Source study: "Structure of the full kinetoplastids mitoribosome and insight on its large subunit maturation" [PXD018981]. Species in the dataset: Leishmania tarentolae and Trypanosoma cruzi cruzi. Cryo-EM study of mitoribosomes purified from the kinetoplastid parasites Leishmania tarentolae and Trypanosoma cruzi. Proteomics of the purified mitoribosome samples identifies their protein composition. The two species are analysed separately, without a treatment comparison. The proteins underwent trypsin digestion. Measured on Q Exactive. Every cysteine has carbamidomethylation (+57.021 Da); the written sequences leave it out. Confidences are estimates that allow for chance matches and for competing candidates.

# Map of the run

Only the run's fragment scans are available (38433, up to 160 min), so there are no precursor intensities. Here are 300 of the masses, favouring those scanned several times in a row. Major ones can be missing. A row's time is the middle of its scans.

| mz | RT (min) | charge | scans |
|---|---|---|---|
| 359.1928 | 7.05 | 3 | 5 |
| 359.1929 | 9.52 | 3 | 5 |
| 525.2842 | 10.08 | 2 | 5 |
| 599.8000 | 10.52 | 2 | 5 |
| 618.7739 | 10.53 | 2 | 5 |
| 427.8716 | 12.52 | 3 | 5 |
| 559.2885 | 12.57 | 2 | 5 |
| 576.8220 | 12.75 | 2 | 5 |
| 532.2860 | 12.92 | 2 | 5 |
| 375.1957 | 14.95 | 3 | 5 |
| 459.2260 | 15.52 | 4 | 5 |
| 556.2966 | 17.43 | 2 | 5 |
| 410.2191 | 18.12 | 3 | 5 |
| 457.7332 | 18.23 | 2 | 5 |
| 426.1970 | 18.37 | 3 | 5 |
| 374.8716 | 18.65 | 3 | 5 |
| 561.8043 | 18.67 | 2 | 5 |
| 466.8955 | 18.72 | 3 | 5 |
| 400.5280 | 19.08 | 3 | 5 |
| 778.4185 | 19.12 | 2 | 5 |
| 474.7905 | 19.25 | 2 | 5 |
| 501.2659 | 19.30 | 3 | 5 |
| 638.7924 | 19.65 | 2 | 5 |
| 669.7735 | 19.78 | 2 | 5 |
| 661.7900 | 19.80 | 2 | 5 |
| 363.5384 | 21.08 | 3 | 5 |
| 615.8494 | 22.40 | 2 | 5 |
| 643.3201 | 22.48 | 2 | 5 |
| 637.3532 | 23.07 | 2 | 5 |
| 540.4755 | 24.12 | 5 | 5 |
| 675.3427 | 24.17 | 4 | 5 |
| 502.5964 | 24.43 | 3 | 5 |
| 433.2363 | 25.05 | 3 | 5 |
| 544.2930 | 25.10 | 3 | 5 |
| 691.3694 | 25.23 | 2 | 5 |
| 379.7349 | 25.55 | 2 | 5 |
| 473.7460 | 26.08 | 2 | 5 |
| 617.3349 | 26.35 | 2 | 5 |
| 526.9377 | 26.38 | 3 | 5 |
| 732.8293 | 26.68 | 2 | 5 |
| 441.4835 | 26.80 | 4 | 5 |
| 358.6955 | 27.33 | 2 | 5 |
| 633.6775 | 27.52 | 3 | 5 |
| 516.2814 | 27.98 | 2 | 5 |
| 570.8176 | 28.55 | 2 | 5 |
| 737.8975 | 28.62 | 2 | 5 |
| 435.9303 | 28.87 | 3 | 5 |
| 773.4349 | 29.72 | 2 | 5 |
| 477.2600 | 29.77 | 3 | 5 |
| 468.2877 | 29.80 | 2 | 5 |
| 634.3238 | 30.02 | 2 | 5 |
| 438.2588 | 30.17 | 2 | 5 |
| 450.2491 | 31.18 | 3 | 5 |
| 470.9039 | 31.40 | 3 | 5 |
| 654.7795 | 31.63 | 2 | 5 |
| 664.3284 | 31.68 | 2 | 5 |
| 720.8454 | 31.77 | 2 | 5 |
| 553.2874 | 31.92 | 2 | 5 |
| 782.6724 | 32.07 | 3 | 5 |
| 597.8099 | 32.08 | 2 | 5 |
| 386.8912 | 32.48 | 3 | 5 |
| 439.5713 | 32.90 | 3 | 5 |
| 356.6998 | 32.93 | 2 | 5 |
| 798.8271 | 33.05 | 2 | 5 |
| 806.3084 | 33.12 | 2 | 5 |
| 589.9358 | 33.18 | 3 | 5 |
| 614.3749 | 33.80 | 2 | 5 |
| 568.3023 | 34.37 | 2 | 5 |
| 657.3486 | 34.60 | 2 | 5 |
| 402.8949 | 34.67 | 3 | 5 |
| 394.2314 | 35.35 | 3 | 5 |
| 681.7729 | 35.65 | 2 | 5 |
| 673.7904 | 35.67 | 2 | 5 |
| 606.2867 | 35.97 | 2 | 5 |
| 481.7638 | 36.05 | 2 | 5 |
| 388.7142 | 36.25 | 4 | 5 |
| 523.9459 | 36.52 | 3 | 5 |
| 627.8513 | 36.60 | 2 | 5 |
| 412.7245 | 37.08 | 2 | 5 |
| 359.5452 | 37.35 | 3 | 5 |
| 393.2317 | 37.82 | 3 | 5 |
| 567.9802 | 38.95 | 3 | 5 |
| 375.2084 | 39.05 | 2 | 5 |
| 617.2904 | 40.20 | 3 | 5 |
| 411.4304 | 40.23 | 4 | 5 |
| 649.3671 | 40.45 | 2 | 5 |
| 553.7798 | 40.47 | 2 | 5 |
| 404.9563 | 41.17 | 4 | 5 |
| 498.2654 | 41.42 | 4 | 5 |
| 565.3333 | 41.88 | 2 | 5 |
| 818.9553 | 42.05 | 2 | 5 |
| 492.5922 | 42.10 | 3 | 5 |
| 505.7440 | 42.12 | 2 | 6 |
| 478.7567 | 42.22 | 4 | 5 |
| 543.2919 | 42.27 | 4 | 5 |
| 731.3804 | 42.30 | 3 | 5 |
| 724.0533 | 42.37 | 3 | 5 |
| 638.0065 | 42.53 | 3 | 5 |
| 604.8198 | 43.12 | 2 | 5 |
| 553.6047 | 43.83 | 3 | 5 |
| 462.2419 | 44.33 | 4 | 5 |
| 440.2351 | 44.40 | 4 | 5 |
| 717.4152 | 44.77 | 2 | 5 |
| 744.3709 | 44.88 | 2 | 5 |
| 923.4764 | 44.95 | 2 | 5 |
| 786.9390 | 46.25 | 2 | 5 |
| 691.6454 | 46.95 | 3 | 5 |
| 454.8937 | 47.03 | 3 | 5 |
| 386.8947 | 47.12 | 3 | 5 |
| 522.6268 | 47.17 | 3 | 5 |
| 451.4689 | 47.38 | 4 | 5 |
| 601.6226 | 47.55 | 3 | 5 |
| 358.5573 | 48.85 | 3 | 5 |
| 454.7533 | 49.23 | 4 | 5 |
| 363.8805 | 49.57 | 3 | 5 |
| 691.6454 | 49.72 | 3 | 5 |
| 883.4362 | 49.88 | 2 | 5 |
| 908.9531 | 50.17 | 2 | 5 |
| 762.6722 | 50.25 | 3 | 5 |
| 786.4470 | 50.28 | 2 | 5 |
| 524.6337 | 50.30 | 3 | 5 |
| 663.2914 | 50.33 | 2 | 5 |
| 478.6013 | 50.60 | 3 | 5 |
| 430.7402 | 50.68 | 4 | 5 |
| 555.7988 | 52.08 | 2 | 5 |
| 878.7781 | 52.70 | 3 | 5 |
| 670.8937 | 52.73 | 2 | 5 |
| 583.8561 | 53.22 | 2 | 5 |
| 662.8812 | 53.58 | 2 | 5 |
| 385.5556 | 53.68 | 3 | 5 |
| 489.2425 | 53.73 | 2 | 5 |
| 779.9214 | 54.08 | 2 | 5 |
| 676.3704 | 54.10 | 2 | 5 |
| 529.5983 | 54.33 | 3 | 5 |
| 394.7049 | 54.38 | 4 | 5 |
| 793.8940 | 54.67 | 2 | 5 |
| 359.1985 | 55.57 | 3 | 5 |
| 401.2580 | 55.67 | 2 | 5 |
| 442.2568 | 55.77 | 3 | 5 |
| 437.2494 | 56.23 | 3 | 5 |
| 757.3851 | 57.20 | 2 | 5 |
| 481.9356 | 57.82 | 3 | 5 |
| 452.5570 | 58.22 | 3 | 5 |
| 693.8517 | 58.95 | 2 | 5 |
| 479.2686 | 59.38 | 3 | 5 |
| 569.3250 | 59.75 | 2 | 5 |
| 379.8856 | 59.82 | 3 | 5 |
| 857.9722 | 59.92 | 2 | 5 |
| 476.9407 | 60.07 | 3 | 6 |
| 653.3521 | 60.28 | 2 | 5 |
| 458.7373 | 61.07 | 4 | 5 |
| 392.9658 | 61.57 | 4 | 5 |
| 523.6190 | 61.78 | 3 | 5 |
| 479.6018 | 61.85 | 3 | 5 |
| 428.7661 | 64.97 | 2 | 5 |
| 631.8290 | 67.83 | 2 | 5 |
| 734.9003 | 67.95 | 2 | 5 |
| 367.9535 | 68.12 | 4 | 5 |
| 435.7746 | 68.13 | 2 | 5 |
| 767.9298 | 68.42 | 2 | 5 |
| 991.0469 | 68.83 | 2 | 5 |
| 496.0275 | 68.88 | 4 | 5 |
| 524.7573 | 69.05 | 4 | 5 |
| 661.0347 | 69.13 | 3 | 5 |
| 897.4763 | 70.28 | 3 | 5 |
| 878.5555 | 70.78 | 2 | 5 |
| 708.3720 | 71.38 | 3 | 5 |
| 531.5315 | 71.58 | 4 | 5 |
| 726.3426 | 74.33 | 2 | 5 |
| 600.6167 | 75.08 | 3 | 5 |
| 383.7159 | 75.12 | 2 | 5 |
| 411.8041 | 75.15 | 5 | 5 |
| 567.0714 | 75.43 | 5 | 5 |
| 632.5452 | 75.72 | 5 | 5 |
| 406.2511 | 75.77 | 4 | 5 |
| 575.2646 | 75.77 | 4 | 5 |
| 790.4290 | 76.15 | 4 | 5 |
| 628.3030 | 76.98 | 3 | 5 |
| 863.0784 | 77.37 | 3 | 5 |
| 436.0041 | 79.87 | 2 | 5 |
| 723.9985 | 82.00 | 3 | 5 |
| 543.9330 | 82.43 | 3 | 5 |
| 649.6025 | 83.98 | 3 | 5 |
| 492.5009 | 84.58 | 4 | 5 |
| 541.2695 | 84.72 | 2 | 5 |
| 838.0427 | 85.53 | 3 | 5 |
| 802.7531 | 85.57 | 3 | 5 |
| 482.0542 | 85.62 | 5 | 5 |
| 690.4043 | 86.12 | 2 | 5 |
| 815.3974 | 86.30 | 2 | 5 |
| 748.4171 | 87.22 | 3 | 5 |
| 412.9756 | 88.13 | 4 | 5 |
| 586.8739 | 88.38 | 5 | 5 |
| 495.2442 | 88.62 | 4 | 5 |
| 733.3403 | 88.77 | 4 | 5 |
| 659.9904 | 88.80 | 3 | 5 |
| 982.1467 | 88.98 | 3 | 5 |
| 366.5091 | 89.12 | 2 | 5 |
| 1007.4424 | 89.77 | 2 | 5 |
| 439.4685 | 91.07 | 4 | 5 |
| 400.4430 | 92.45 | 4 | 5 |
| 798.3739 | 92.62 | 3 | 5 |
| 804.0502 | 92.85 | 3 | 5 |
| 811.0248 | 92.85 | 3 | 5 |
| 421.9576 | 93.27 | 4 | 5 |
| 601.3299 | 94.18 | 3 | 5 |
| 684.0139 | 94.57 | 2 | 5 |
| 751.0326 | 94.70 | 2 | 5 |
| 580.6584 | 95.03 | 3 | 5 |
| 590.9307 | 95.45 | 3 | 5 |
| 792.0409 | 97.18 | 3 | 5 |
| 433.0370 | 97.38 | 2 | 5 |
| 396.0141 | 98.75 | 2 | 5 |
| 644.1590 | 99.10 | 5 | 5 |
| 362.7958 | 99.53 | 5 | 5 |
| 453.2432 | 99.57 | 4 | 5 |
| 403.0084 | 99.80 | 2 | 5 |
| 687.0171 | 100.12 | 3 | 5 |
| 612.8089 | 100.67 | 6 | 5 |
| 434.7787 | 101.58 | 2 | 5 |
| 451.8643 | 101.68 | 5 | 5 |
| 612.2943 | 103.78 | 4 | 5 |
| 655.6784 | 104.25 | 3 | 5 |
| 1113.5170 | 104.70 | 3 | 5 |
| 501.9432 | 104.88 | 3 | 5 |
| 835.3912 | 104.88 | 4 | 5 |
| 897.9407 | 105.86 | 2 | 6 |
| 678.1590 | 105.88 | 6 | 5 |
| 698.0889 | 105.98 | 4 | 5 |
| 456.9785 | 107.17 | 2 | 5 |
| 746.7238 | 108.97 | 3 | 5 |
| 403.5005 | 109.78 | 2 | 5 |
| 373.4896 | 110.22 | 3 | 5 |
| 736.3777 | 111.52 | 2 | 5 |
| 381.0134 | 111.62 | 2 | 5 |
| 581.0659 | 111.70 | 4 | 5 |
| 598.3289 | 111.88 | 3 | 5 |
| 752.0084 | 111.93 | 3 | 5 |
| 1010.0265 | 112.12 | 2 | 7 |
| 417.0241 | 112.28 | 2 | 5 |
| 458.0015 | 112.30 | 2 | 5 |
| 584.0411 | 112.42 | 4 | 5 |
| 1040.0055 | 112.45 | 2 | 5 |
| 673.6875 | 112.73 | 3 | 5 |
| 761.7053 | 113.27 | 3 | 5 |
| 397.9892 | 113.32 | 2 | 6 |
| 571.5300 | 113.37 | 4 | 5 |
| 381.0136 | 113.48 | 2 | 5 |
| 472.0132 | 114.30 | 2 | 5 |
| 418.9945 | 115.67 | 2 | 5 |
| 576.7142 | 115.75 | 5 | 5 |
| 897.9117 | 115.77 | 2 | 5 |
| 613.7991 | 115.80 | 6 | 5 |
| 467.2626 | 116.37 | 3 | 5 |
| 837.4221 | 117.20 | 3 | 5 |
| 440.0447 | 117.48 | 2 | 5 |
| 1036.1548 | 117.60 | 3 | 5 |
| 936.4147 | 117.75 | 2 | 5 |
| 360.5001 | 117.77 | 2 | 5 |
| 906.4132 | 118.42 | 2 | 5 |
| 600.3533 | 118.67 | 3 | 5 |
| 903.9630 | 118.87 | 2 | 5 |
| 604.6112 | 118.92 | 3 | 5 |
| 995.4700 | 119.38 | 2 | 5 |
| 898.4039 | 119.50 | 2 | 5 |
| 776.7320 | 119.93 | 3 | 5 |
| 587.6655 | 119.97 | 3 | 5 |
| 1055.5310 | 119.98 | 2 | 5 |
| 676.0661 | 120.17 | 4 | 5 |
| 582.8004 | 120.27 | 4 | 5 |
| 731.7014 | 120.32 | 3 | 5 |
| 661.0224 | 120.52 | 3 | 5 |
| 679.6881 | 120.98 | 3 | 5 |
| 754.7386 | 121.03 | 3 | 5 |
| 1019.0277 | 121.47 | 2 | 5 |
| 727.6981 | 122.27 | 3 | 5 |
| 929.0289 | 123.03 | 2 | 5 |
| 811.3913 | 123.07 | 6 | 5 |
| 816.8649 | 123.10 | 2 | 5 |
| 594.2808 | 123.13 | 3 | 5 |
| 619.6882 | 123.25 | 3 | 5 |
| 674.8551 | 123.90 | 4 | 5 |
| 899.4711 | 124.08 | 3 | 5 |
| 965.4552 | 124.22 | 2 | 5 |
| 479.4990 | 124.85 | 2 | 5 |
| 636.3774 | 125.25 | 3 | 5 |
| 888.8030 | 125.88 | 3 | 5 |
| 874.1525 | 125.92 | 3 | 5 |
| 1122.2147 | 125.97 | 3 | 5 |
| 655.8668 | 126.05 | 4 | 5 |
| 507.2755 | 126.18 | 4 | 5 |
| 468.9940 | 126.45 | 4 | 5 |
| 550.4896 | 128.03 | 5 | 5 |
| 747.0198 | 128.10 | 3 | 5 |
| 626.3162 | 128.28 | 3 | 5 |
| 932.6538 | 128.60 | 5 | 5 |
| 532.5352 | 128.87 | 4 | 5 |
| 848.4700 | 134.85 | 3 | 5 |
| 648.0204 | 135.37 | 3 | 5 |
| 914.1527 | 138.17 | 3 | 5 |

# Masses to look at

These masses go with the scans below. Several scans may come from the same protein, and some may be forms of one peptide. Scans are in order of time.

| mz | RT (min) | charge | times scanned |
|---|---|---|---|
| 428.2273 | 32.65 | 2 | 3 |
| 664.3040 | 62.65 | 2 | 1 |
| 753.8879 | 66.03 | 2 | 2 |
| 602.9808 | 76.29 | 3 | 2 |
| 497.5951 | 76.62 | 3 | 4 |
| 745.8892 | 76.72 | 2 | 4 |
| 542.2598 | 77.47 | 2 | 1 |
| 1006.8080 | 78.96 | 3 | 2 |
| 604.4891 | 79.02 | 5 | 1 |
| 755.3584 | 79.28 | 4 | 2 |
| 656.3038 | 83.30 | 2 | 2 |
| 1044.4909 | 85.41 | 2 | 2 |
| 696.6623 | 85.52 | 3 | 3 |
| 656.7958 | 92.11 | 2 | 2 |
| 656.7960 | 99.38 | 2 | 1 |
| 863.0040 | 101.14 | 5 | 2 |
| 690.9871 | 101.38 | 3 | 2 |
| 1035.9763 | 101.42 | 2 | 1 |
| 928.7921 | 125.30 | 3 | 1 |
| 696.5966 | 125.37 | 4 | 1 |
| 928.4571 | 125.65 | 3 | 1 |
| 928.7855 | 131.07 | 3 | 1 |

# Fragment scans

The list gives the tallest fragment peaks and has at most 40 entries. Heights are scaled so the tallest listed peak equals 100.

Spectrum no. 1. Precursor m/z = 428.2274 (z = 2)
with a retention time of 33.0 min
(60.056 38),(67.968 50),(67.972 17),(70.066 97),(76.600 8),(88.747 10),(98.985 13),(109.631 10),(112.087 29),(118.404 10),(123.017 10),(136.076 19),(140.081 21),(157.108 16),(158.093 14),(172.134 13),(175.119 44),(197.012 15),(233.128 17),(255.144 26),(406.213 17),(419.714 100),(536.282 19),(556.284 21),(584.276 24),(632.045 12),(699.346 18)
Peak labels: no assignments
Proposed peptide: none found

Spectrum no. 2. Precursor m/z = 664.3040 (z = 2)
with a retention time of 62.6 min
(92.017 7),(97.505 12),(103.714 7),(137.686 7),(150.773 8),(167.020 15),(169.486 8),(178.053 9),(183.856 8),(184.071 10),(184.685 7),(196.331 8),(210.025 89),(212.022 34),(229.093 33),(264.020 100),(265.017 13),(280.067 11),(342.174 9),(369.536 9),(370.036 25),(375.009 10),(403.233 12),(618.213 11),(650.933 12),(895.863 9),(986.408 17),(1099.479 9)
Peak labels:
- 403.233: y_3
- 986.408: y_8
- 229.093: b_2
- 342.174: b_3
Proposed peptide: NNISYM[+15.9949]ADVER 0.90
From: Putative Mitochondrial ribosomal protein S18 (C3747_57g66, A0A2V2WV26, Trypanosoma cruzi)

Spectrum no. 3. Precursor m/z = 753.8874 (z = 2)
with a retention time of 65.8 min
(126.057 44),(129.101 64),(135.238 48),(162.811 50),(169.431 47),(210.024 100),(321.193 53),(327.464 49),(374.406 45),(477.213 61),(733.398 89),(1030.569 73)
Peak labels:
- 733.398: y_7
- 1030.569: y_10
- 477.213: b_4
- 129.101: y_1-H2O
Proposed peptide: SM[+15.9949]KNPTVPGLMSTK 0.60
From: Putative Mitochondrial ribosomal protein S18 (C3747_57g66, A0A2V2WV26, Trypanosoma cruzi), if the peptide is right

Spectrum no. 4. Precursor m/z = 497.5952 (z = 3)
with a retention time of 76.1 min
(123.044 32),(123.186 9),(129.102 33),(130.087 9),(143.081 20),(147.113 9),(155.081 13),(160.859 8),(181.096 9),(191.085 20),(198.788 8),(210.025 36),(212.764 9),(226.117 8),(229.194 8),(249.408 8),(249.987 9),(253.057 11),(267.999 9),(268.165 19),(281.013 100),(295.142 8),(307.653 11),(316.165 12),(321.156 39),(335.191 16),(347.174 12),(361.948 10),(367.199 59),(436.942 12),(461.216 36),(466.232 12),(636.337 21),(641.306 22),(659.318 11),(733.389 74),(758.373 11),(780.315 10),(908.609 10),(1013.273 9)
Peak labels:
- 147.113: y_1
- 335.191: y_3
- 466.232: y_4
- 636.337: y_6
- 733.389: y_7
- 367.199: y_7++
- 347.174: b_3
- 461.216: b_4
- 659.318: b_6
- 129.102: y_1-H2O
- 130.087: y_1-NH3
- 641.306: b_6-H2O
- 321.156: b_6-H2O++
- 191.085: a_2
- 155.081: PG internal
- 268.165: PGL internal
Proposed peptide: SMKNPTVPGLMSTK 0.99
From: Putative Mitochondrial ribosomal protein S18 (C3747_57g66, A0A2V2WV26, Trypanosoma cruzi)

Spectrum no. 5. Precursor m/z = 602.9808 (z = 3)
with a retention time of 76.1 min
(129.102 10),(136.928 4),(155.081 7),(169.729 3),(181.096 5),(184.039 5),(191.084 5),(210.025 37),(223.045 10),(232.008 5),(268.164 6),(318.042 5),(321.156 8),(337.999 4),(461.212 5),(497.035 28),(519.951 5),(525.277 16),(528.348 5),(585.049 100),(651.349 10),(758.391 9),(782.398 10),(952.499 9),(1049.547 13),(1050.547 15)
Relative to scan 4, this peptide measures about 316.16 Da heavier. The peaks in common include scan 4's b_4. Moved by the same mass, divided by the ion's charge: scan 4's y_3 to 651.349 (y_6 here), y_4 to 782.398 (y_7 here), y_6 to 952.499 (y_9 here), y_7 to 1049.547 (y_10 here), y_7++ to 525.277 (y_10++ here).
Peak labels:
- 651.349: y_6
- 782.398: y_7
- 952.499: y_9
- 1049.547: y_10
- 525.277: y_10++
- 461.212: b_4
- 758.391: b_7
- 129.102: y_1-H2O
- 321.156: b_6-H2O++
- 191.084: a_2
- 268.164: PGL internal
- 1050.547: y_10 isotope
Proposed peptide: SMKNPTVPGLMSTKGMK 0.90
From: Putative Mitochondrial ribosomal protein S18 (C3747_57g66, A0A2V2WV26, Trypanosoma cruzi)

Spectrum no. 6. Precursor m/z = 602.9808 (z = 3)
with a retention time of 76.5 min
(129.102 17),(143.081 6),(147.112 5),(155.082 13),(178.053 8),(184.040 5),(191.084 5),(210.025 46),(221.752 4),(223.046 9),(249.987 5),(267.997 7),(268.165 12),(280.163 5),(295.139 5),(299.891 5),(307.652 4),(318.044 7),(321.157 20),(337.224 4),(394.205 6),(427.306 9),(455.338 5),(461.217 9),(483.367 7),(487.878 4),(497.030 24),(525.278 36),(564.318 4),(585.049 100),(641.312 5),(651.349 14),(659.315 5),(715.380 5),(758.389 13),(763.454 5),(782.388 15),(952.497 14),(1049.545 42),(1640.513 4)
Same precursor as scan 5 and at about the same time. Recurring here: that scan's b_4, b_7, y_6, y_7, y_9, y_10 and y_10++.
Peak labels:
- 147.112: y_1
- 564.318: y_5
- 651.349: y_6
- 782.388: y_7
- 952.497: y_9
- 1049.545: y_10
- 525.278: y_10++
- 461.217: b_4
- 659.315: b_6
- 758.389: b_7
- 129.102: y_1-H2O
- 641.312: b_6-H2O
- 321.157: b_6-H2O++
- 191.084: a_2
- 268.165: PGL internal
Proposed peptide: SMKNPTVPGLMSTKGMK 0.99
From: Putative Mitochondrial ribosomal protein S18 (C3747_57g66, A0A2V2WV26, Trypanosoma cruzi)

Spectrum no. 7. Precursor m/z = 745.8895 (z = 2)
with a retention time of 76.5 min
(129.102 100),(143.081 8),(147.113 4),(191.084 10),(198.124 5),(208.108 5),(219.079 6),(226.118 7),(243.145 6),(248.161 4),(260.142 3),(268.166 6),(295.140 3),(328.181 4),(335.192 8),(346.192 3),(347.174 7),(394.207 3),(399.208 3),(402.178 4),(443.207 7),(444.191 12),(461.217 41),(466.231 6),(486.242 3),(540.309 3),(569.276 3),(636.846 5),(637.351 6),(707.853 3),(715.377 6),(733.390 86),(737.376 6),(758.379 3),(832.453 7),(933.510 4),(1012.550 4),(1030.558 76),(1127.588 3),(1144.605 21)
The same neutral mass as scan 4, in a different charge state and at about the same time. Shared peaks include scan 4's b_3, b_4, y_1, y_3, y_4 and y_7.
Peak labels:
- 147.113: y_1
- 248.161: y_2
- 335.192: y_3
- 466.231: y_4
- 733.390: y_7
- 832.453: y_8
- 933.510: y_9
- 1030.558: y_10
- 1144.605: y_11
- 636.846: y_12++
- 219.079: b_2
- 347.174: b_3
- 461.217: b_4
- 758.379: b_7
- 129.102: y_1-H2O
- 715.377: y_7-H2O
- 1012.550: y_10-H2O
- 1127.588: y_11-NH3
- 443.207: b_4-H2O
- 444.191: b_4-NH3
- 191.084: a_2
- 737.376: precursor-NH3++
- 243.145: KN internal
- 260.142: MK internal
- 268.166: PGL internal
- 399.208: PGLM internal
- 637.351: y_12++ isotope
Proposed peptide: SMKNPTVPGLMSTK 0.99
From: Putative Mitochondrial ribosomal protein S18 (C3747_57g66, A0A2V2WV26, Trypanosoma cruzi)

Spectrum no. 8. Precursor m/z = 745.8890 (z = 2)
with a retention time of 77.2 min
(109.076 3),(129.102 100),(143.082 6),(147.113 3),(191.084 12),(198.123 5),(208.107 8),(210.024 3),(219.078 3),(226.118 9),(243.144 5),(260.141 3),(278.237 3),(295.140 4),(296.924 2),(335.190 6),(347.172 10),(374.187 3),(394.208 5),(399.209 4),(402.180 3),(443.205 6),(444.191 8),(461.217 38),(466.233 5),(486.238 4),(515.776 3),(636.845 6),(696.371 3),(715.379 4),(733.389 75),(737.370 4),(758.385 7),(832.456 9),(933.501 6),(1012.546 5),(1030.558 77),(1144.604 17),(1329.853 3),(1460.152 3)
The same neutral mass as scan 4, at another charge. Shared peaks include scan 4's b_3, b_4, y_1, y_3, y_4 and y_7.
Peak labels:
- 147.113: y_1
- 335.190: y_3
- 466.233: y_4
- 733.389: y_7
- 832.456: y_8
- 933.501: y_9
- 1030.558: y_10
- 515.776: y_10++
- 1144.604: y_11
- 636.845: y_12++
- 219.078: b_2
- 347.172: b_3
- 461.217: b_4
- 758.385: b_7
- 129.102: y_1-H2O
- 715.379: y_7-H2O
- 1012.546: y_10-H2O
- 443.205: b_4-H2O
- 444.191: b_4-NH3
- 191.084: a_2
- 737.370: precursor-NH3++
- 243.144: KN internal
- 260.141: MK internal
- 374.187: MKN internal
- 486.238: PGLMS internal
Proposed peptide: SMKNPTVPGLMSTK 0.99
From: Putative Mitochondrial ribosomal protein S18 (C3747_57g66, A0A2V2WV26, Trypanosoma cruzi)

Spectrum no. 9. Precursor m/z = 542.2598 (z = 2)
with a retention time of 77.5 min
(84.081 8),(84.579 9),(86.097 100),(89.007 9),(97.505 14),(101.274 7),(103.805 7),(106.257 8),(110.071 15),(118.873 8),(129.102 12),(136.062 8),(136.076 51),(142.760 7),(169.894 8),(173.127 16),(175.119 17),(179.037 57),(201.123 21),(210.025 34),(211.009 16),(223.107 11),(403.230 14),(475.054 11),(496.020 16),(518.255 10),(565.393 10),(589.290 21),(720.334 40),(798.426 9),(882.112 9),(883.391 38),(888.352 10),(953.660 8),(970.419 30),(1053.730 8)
Peak labels:
- 175.119: y_1
- 403.230: y_3
- 518.255: y_4
- 589.290: y_5
- 720.334: y_6
- 883.391: y_7
- 970.419: y_8
- 201.123: b_2
- 173.127: a_2
- 86.097: imm. L/I
- 136.076: imm. Y
Proposed peptide: ISYMADVER 0.99
From: Putative Mitochondrial ribosomal protein S18 (C3747_57g66, A0A2V2WV26, Trypanosoma cruzi)

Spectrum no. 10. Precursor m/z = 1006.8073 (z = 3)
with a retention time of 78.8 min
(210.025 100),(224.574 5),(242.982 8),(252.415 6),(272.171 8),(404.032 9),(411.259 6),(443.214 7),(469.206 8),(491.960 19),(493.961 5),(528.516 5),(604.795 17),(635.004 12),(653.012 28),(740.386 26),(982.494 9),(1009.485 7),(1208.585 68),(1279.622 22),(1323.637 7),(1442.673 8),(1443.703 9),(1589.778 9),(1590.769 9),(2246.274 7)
Peak labels:
- 443.214: y_3
- 740.386: y_6
- 982.494: y_8
- 1208.585: y_10
- 604.795: y_10++
- 1279.622: y_11
- 1442.673: y_12
- 1589.778: y_13
- 1443.703: y_25-H2O++
- 469.206: PENQ internal
- 1590.769: y_13 isotope
Proposed peptide: GGSATTAEQKQQNQFYAPENQPISMHR 0.90
From: Putative Mitochondrial ribosomal protein S18 (C3747_57g66, A0A2V2WV26, Trypanosoma cruzi)

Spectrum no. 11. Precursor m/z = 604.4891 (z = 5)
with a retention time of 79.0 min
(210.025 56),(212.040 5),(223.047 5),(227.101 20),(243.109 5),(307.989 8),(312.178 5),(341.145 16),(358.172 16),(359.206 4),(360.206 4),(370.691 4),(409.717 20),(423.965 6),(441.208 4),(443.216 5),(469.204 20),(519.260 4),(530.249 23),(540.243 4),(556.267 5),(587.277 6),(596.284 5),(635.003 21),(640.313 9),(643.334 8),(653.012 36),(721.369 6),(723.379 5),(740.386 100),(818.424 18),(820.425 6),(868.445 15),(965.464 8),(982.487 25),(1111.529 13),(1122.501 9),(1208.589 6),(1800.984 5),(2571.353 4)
Same neutral mass as scan 10, at another charge and at about the same time. Recurring here: scan 10's y_3, y_6, y_8 and y_10.
Peak labels:
- 312.178: y_2
- 443.216: y_3
- 530.249: y_4
- 643.334: y_5
- 740.386: y_6
- 868.445: y_7
- 982.487: y_8
- 1111.529: y_9
- 556.267: y_9++
- 1208.589: y_10
- 640.313: y_11++
- 965.464: y_8-NH3
- 596.284: y_10-NH3++
- 227.101: PE internal
- 243.109: QN internal
- 341.145: PEN internal
- 469.204: PENQ internal
Proposed peptide: GGSATTAEQKQQNQFYAPENQPISMHR 0.90
From: Putative Mitochondrial ribosomal protein S18 (C3747_57g66, A0A2V2WV26, Trypanosoma cruzi)

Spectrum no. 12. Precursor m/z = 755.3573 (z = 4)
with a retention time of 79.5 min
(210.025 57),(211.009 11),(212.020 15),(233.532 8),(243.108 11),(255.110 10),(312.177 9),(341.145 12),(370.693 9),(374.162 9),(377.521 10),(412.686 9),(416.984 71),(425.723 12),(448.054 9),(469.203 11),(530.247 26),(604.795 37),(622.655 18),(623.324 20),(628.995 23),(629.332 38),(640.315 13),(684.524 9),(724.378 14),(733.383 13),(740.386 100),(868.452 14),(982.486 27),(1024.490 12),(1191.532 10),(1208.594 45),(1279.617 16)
Same neutral mass as scan 10, at another charge. Shared peaks include that scan's y_6, y_8, y_10, y_10++ and y_11.
Peak labels:
- 312.177: y_2
- 530.247: y_4
- 740.386: y_6
- 370.693: y_6++
- 868.452: y_7
- 982.486: y_8
- 1208.594: y_10
- 604.795: y_10++
- 1279.617: y_11
- 640.315: y_11++
- 374.162: b_5
- 425.723: y_7-H2O++
- 255.110: b_4-H2O
- 243.108: QN internal
- 341.145: PEN internal
- 469.203: PENQ internal
Proposed peptide: GGSATTAEQKQQNQFYAPENQPISMHR 0.90
From: Putative Mitochondrial ribosomal protein S18 (C3747_57g66, A0A2V2WV26, Trypanosoma cruzi)

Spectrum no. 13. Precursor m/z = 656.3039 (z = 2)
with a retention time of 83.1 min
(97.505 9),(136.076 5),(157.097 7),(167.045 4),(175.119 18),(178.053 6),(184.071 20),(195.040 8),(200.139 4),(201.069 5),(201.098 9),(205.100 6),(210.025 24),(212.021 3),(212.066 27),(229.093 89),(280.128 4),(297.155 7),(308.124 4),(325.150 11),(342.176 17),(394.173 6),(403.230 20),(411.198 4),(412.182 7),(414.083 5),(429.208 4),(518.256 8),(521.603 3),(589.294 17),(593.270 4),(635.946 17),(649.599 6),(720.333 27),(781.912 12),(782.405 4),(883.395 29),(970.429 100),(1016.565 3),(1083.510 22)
Compared with scan 2, this peptide measures about 16.00 Da lighter. Shared peaks include that scan's b_2, b_3 and y_3. Moved by the same mass: scan 2's y_8 to 970.429.
Peak labels:
- 175.119: y_1
- 403.230: y_3
- 518.256: y_4
- 589.294: y_5
- 720.333: y_6
- 883.395: y_7
- 970.429: y_8
- 1083.510: y_9
- 229.093: b_2
- 342.176: b_3
- 429.208: b_4
- 212.066: b_2-NH3
- 325.150: b_3-NH3
- 411.198: b_4-H2O
- 412.182: b_4-NH3
- 201.098: a_2
- 136.076: imm. Y
Proposed peptide: NNISYMADVER 0.99
From: Putative Mitochondrial ribosomal protein S18 (C3747_57g66, A0A2V2WV26, Trypanosoma cruzi)

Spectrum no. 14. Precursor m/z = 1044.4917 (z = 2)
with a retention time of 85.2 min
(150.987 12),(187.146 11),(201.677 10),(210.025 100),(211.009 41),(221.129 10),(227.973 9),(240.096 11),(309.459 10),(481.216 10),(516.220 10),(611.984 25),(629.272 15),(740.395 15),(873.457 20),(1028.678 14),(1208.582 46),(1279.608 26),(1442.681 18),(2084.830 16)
Relative to scan 10, this peptide measures about 930.43 Da lighter. Recurring here: scan 10's y_6, y_10, y_11 and y_12.
Peak labels:
- 740.395: y_6
- 1208.582: y_10
- 1279.608: y_11
- 1442.681: y_12
- 240.096: b_2-NH3
- 481.216: b_4-H2O
- 629.272: b_5-NH3
Proposed peptide: QQNQFYAPENQPISMHR 0.90
From: Putative Mitochondrial ribosomal protein S18 (C3747_57g66, A0A2V2WV26, Trypanosoma cruzi)

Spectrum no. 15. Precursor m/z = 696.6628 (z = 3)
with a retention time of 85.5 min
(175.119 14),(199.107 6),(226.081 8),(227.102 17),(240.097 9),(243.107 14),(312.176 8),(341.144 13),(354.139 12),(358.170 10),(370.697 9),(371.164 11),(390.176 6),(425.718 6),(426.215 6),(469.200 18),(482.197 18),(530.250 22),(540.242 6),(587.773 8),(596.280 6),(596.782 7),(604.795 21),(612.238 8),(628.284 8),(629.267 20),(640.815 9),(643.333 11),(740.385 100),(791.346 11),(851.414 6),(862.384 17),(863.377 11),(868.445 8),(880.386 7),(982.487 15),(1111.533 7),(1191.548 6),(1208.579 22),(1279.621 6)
The same neutral mass as scan 14, at another charge and at about the same time. Recurring here: that scan's y_6, y_10 and y_11.
Peak labels:
- 175.119: y_1
- 312.176: y_2
- 530.250: y_4
- 643.333: y_5
- 740.385: y_6
- 370.697: y_6++
- 868.445: y_7
- 982.487: y_8
- 1111.533: y_9
- 1208.579: y_10
- 604.795: y_10++
- 1279.621: y_11
- 371.164: b_3
- 880.386: b_7
- 851.414: y_7-NH3
- 425.718: y_7-H2O++
- 426.215: y_7-NH3++
- 1191.548: y_10-NH3
- 596.280: y_10-NH3++
- 240.097: b_2-NH3
- 354.139: b_3-NH3
- 482.197: b_4-NH3
- 628.284: b_5-H2O
- 629.267: b_5-NH3
- 791.346: b_6-H2O
- 862.384: b_7-H2O
- 199.107: PE-CO internal
- 227.102: PE internal
- 243.107: QN internal
- 341.144: PEN internal
- 390.176: NQF internal
- 469.200: PENQ internal
- 596.782: y_10-NH3++ isotope
Proposed peptide: QQNQFYAPENQPISMHR 0.99
From: Putative Mitochondrial ribosomal protein S18 (C3747_57g66, A0A2V2WV26, Trypanosoma cruzi)

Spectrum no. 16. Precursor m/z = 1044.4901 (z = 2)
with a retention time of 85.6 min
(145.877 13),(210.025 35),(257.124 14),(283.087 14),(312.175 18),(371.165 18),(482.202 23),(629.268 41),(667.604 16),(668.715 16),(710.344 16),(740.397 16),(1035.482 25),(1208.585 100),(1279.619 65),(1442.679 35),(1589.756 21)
The same neutral mass as scan 15, at another charge and at about the same time. Recurring here: scan 15's b_3, y_2, y_6, y_10 and y_11.
Peak labels:
- 312.175: y_2
- 740.397: y_6
- 1208.585: y_10
- 1279.619: y_11
- 1442.679: y_12
- 1589.756: y_13
- 257.124: b_2
- 371.165: b_3
- 482.202: b_4-NH3
- 629.268: b_5-NH3
- 1035.482: precursor-H2O++
Proposed peptide: QQNQFYAPENQPISMHR 0.99
From: Putative Mitochondrial ribosomal protein S18 (C3747_57g66, A0A2V2WV26, Trypanosoma cruzi)

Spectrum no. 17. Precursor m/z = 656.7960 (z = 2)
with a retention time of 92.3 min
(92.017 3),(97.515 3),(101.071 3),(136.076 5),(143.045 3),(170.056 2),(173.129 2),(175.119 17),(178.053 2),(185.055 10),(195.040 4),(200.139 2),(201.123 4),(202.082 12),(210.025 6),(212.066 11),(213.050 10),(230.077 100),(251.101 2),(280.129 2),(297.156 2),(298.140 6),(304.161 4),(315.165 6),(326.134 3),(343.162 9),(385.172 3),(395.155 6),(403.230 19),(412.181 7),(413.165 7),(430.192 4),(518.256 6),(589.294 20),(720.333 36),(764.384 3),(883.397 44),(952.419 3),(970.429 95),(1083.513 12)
Relative to scan 13, this peptide measures about 0.98 Da heavier. The peaks in common include that scan's y_1, y_3, y_4, y_5, y_6, y_7, y_8 and y_9. Shifted by that mass: that scan's b_2 to 230.077, b_3 to 343.162, b_4 to 430.192.
Peak labels:
- 175.119: y_1
- 304.161: y_2
- 403.230: y_3
- 518.256: y_4
- 589.294: y_5
- 720.333: y_6
- 883.397: y_7
- 970.429: y_8
- 1083.513: y_9
- 230.077: b_2
- 343.162: b_3
- 430.192: b_4
- 952.419: y_8-H2O
- 212.066: b_2-H2O
- 213.050: b_2-NH3
- 326.134: b_3-NH3
- 412.181: b_4-H2O
- 413.165: b_4-NH3
- 202.082: a_2
- 315.165: a_3
- 173.129: IS-CO internal
- 201.123: IS internal
- 251.101: SY internal
- 136.076: imm. Y
Proposed peptide: NN[+0.9840]ISYMADVER 0.60; N[+0.9840]NISYMADVER 0.40
The fragments leave the site open.
From: Putative Mitochondrial ribosomal protein S18 (C3747_57g66, A0A2V2WV26, Trypanosoma cruzi)

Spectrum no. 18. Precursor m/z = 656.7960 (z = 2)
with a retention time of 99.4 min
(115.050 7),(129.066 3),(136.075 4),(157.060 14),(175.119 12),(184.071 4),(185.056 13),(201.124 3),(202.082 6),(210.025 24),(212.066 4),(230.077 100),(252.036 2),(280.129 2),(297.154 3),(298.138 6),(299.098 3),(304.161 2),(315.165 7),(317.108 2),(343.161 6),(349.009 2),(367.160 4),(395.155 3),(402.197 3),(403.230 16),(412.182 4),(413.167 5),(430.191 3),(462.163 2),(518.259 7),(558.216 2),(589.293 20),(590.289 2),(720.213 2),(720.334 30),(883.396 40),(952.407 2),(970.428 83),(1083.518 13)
Compared with scan 13, this peptide measures about 0.98 Da heavier. Recurring here: that scan's y_1, y_3, y_4, y_5, y_6, y_7, y_8 and y_9. Shifted by that mass: that scan's b_2 to 230.077, b_3 to 343.161, b_4 to 430.191.
Peak labels:
- 175.119: y_1
- 304.161: y_2
- 403.230: y_3
- 518.259: y_4
- 589.293: y_5
- 720.334: y_6
- 883.396: y_7
- 970.428: y_8
- 1083.518: y_9
- 230.077: b_2
- 343.161: b_3
- 430.191: b_4
- 212.066: b_2-H2O
- 412.182: b_4-H2O
- 413.167: b_4-NH3
- 202.082: a_2
- 315.165: a_3
- 402.197: a_4
- 201.124: IS internal
- 136.075: imm. Y
Proposed peptide: NN[+0.9840]ISYMADVER 0.80; N[+0.9840]NISYMADVER 0.20
The fragments leave the site open.
From: Putative Mitochondrial ribosomal protein S18 (C3747_57g66, A0A2V2WV26, Trypanosoma cruzi)

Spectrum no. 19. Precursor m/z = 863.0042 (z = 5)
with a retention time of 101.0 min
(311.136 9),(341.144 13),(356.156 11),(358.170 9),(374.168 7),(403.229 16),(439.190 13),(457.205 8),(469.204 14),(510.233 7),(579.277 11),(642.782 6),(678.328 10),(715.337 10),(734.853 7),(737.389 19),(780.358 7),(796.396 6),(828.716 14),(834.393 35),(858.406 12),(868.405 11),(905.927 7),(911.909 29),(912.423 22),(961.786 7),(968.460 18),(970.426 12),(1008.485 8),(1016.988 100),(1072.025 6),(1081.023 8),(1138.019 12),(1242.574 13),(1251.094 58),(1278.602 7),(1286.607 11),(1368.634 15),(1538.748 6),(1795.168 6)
Against scan 12, the neutral mass is about 1292.58 Da heavier. Recurring here: scan 12's b_5. Moved by the same mass, divided by the ion's charge: that scan's y_6++ to 1016.988 (y_17++ here), y_10++ to 1251.094 (y_21++ here), y_11++ to 1286.607 (y_22++ here).
Peak labels:
- 403.229: y_3
- 970.426: y_8
- 868.405: y_14++
- 579.277: y_14+++
- 911.909: y_15++
- 968.460: y_16++
- 1016.988: y_17++
- 678.328: y_17+++
- 1081.023: y_18++
- 1138.019: y_19++
- 1251.094: y_21++
- 834.393: y_21+++
- 1286.607: y_22++
- 912.423: y_23+++
- 374.168: b_5
- 715.337: b_14++
- 905.927: b_17++
- 1008.485: y_17-NH3++
- 1072.025: y_18-H2O++
- 1242.574: y_21-NH3++
- 356.156: b_5-H2O
- 457.205: b_6-H2O
- 642.782: b_13-NH3++
- 780.358: b_15-NH3++
- 341.144: PEN internal
- 469.204: PENQ internal
- 510.233: QFYA internal
Proposed peptide: GGSATTAEQKQQNQFYAPENQPISMHRNNISYMADVER 0.90
From: Putative Mitochondrial ribosomal protein S18 (C3747_57g66, A0A2V2WV26, Trypanosoma cruzi)

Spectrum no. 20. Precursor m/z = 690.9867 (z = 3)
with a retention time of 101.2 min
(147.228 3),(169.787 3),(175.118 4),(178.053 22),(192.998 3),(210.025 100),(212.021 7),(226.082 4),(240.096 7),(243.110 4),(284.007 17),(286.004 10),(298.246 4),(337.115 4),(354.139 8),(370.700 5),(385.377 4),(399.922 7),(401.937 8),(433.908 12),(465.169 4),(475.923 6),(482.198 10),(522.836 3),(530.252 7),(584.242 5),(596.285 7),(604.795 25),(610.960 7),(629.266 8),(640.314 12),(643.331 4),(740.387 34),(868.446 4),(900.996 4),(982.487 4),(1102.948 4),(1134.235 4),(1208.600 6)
Relative to scan 16, this peptide measures about 17.03 Da lighter. Shared peaks include that scan's y_6. Shifted by that mass: scan 16's b_2 to 240.096, b_3 to 354.139.
Peak labels:
- 175.118: y_1
- 530.252: y_4
- 643.331: y_5
- 740.387: y_6
- 370.700: y_6++
- 868.446: y_7
- 982.487: y_8
- 604.795: y_10++
- 640.314: y_11++
- 240.096: b_2
- 354.139: b_3
- 482.198: b_4
- 629.266: b_5
- 596.285: y_10-NH3++
- 337.115: b_3-NH3
- 465.169: b_4-NH3
Proposed peptide: [-17.0265]-QQNQFYAPENQPISMHR 0.99
From: Putative Mitochondrial ribosomal protein S18 (C3747_57g66, A0A2V2WV26, Trypanosoma cruzi)

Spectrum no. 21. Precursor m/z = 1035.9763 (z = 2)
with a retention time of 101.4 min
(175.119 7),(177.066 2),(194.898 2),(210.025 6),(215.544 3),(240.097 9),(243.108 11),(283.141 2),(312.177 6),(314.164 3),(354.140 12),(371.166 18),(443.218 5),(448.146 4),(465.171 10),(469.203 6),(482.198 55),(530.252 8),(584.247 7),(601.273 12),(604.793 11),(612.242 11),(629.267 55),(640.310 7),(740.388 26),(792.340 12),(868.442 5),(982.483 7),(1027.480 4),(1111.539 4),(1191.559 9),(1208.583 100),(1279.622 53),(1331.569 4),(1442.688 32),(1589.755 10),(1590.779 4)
The same neutral mass as scan 20, at another charge and at about the same time. Recurring here: scan 20's b_5, y_1, y_4, y_6, y_7, y_8, y_10++ and y_11++.
Peak labels:
- 175.119: y_1
- 312.177: y_2
- 443.218: y_3
- 530.252: y_4
- 740.388: y_6
- 868.442: y_7
- 982.483: y_8
- 1111.539: y_9
- 1208.583: y_10
- 604.793: y_10++
- 1279.622: y_11
- 640.310: y_11++
- 1442.688: y_12
- 1589.755: y_13
- 240.097: b_2
- 354.140: b_3
- 482.198: b_4
- 629.267: b_5
- 792.340: b_6
- 1331.569: b_11
- 1191.559: y_10-NH3
- 465.171: b_4-NH3
- 612.242: b_5-NH3
- 601.273: a_5
- 243.108: QN internal
- 371.166: QNQ internal
- 469.203: PENQ internal
Proposed peptide: [-17.0265]-QQNQFYAPENQPISMHR 0.99
From: Putative Mitochondrial ribosomal protein S18 (C3747_57g66, A0A2V2WV26, Trypanosoma cruzi)

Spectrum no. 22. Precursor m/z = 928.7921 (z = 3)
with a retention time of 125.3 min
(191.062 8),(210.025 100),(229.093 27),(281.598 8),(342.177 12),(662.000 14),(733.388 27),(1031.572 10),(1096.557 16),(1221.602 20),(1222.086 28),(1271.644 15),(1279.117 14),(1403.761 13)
Peak labels:
- 733.388: y_7
- 1403.761: y_13
- 1096.557: y_20++
- 1221.602: y_22++
- 229.093: b_2
- 342.177: b_3
Proposed peptide: NNISYMADVERSMKNPTVPGLMSTK picked at isotope +1 0.60
From: Putative Mitochondrial ribosomal protein S18 (C3747_57g66, A0A2V2WV26, Trypanosoma cruzi), if the peptide is right

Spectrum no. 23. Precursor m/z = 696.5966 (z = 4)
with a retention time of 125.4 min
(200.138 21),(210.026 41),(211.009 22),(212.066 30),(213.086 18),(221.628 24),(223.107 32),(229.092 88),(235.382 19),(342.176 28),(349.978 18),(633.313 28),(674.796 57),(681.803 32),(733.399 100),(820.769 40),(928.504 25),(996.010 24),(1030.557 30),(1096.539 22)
Peak labels:
- 1030.557: y_10
- 1096.539: y_20++
- 229.092: b_2
- 342.176: b_3
- 212.066: b_2-NH3
- 681.803: b_12-H2O++
Proposed peptide: NNISYMADVERSMKNPTVPGLMSTK 0.60
From: Putative Mitochondrial ribosomal protein S18 (C3747_57g66, A0A2V2WV26, Trypanosoma cruzi), if the peptide is right

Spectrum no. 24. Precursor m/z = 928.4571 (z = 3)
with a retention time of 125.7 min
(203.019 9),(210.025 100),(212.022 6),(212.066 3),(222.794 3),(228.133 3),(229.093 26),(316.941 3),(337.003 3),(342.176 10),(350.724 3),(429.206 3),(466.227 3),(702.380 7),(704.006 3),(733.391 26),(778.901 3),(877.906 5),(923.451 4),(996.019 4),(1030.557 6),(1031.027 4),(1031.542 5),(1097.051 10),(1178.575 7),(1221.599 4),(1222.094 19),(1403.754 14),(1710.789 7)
Compared with scan 7, this peptide measures about 1292.59 Da heavier. Recurring here: that scan's y_4, y_7 and y_10.
Peak labels:
- 466.227: y_4
- 733.391: y_7
- 1030.557: y_10
- 1403.754: y_13
- 702.380: y_13++
- 1031.027: y_19++
- 1221.599: y_22++
- 229.093: b_2
- 342.176: b_3
- 429.206: b_4
- 212.066: b_2-NH3
Proposed peptide: NNISYMADVERSMKNPTVPGLMSTK 0.90
From: Putative Mitochondrial ribosomal protein S18 (C3747_57g66, A0A2V2WV26, Trypanosoma cruzi)

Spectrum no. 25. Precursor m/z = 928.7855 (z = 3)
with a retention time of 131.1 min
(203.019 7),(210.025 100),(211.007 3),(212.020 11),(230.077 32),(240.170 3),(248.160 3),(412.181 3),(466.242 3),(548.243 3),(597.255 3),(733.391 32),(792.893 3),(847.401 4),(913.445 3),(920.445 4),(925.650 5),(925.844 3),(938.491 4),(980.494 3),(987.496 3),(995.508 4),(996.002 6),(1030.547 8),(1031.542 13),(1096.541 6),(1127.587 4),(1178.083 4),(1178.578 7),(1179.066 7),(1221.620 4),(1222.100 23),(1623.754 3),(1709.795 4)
Peak labels:
- 248.160: y_2
- 466.242: y_4
- 733.391: y_7
- 1030.547: y_10
- 995.508: y_18++
- 1096.541: y_20++
- 1178.083: y_21++
- 230.077: b_2
- 1127.587: y_11-NH3
- 412.181: b_4-H2O
- 996.002: y_18++ isotope
- 1178.578: y_21++ isotope
Proposed peptide: NN[+0.9840]ISYMADVERSMKNPTVPGLMSTK 0.20; N[+0.9840]NISYMADVERSMKNPTVPGLMSTK 0.15; NNISYMADVERSMKN[+0.9840]PTVPGLMSTK 0.05
The fragments leave the site open.
From: Putative Mitochondrial ribosomal protein S18 (C3747_57g66, A0A2V2WV26, Trypanosoma cruzi), if the peptide is right

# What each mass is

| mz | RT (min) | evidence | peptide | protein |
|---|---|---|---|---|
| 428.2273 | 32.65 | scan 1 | not assigned | - |
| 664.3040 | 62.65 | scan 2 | NNISYM[+15.9949]ADVER | Putative Mitochondrial ribosomal protein S18 (A0A2V2WV26) |
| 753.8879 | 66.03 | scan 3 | SM[+15.9949]KNPTVPGLMSTK (uncertain) | Putative Mitochondrial ribosomal protein S18 (A0A2V2WV26), if the peptide is right |
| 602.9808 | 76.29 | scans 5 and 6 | SMKNPTVPGLMSTKGMK | Putative Mitochondrial ribosomal protein S18 (A0A2V2WV26) |
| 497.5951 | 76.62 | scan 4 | SMKNPTVPGLMSTK | Putative Mitochondrial ribosomal protein S18 (A0A2V2WV26) |
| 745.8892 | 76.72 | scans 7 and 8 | SMKNPTVPGLMSTK | Putative Mitochondrial ribosomal protein S18 (A0A2V2WV26) |
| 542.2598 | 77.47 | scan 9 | ISYMADVER | Putative Mitochondrial ribosomal protein S18 (A0A2V2WV26) |
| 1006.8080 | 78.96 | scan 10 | GGSATTAEQKQQNQFYAPENQPISMHR | Putative Mitochondrial ribosomal protein S18 (A0A2V2WV26) |
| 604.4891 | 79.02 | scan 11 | GGSATTAEQKQQNQFYAPENQPISMHR | Putative Mitochondrial ribosomal protein S18 (A0A2V2WV26) |
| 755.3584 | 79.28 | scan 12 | GGSATTAEQKQQNQFYAPENQPISMHR | Putative Mitochondrial ribosomal protein S18 (A0A2V2WV26) |
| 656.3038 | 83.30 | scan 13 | NNISYMADVER | Putative Mitochondrial ribosomal protein S18 (A0A2V2WV26) |
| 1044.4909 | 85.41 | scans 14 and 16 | QQNQFYAPENQPISMHR | Putative Mitochondrial ribosomal protein S18 (A0A2V2WV26) |
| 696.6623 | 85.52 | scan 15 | QQNQFYAPENQPISMHR | Putative Mitochondrial ribosomal protein S18 (A0A2V2WV26) |
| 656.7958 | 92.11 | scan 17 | NN[+0.9840]ISYMADVER (site uncertain) | Putative Mitochondrial ribosomal protein S18 (A0A2V2WV26) |
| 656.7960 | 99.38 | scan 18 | NN[+0.9840]ISYMADVER (site uncertain) | Putative Mitochondrial ribosomal protein S18 (A0A2V2WV26) |
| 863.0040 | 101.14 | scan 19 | GGSATTAEQKQQNQFYAPENQPISMHRNNISYMADVER | Putative Mitochondrial ribosomal protein S18 (A0A2V2WV26) |
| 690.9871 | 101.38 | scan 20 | [-17.0265]-QQNQFYAPENQPISMHR | Putative Mitochondrial ribosomal protein S18 (A0A2V2WV26) |
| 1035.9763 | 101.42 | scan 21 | [-17.0265]-QQNQFYAPENQPISMHR | Putative Mitochondrial ribosomal protein S18 (A0A2V2WV26) |
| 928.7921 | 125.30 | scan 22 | NNISYMADVERSMKNPTVPGLMSTK picked at isotope +1 (uncertain) | Putative Mitochondrial ribosomal protein S18 (A0A2V2WV26), if the peptide is right |
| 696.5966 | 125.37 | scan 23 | NNISYMADVERSMKNPTVPGLMSTK (uncertain) | Putative Mitochondrial ribosomal protein S18 (A0A2V2WV26), if the peptide is right |
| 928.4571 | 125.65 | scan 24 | NNISYMADVERSMKNPTVPGLMSTK | Putative Mitochondrial ribosomal protein S18 (A0A2V2WV26) |
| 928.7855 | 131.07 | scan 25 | NN[+0.9840]ISYMADVERSMKNPTVPGLMSTK (only a guess) | Putative Mitochondrial ribosomal protein S18 (A0A2V2WV26), if the peptide is right |

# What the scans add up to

- Scans 2, 4, 5, 6, 7, 8, 9, 10, 11, 12, 13, 14, 15, 16, 17, 18, 19, 20, 21 and 24: 8 peptides of Putative Mitochondrial ribosomal protein S18 (C3747_57g66, A0A2V2WV26, Trypanosoma cruzi). These scans cover residues 238-292 of its 319 residues. Scans 3, 22, 23 and 25 may belong here too.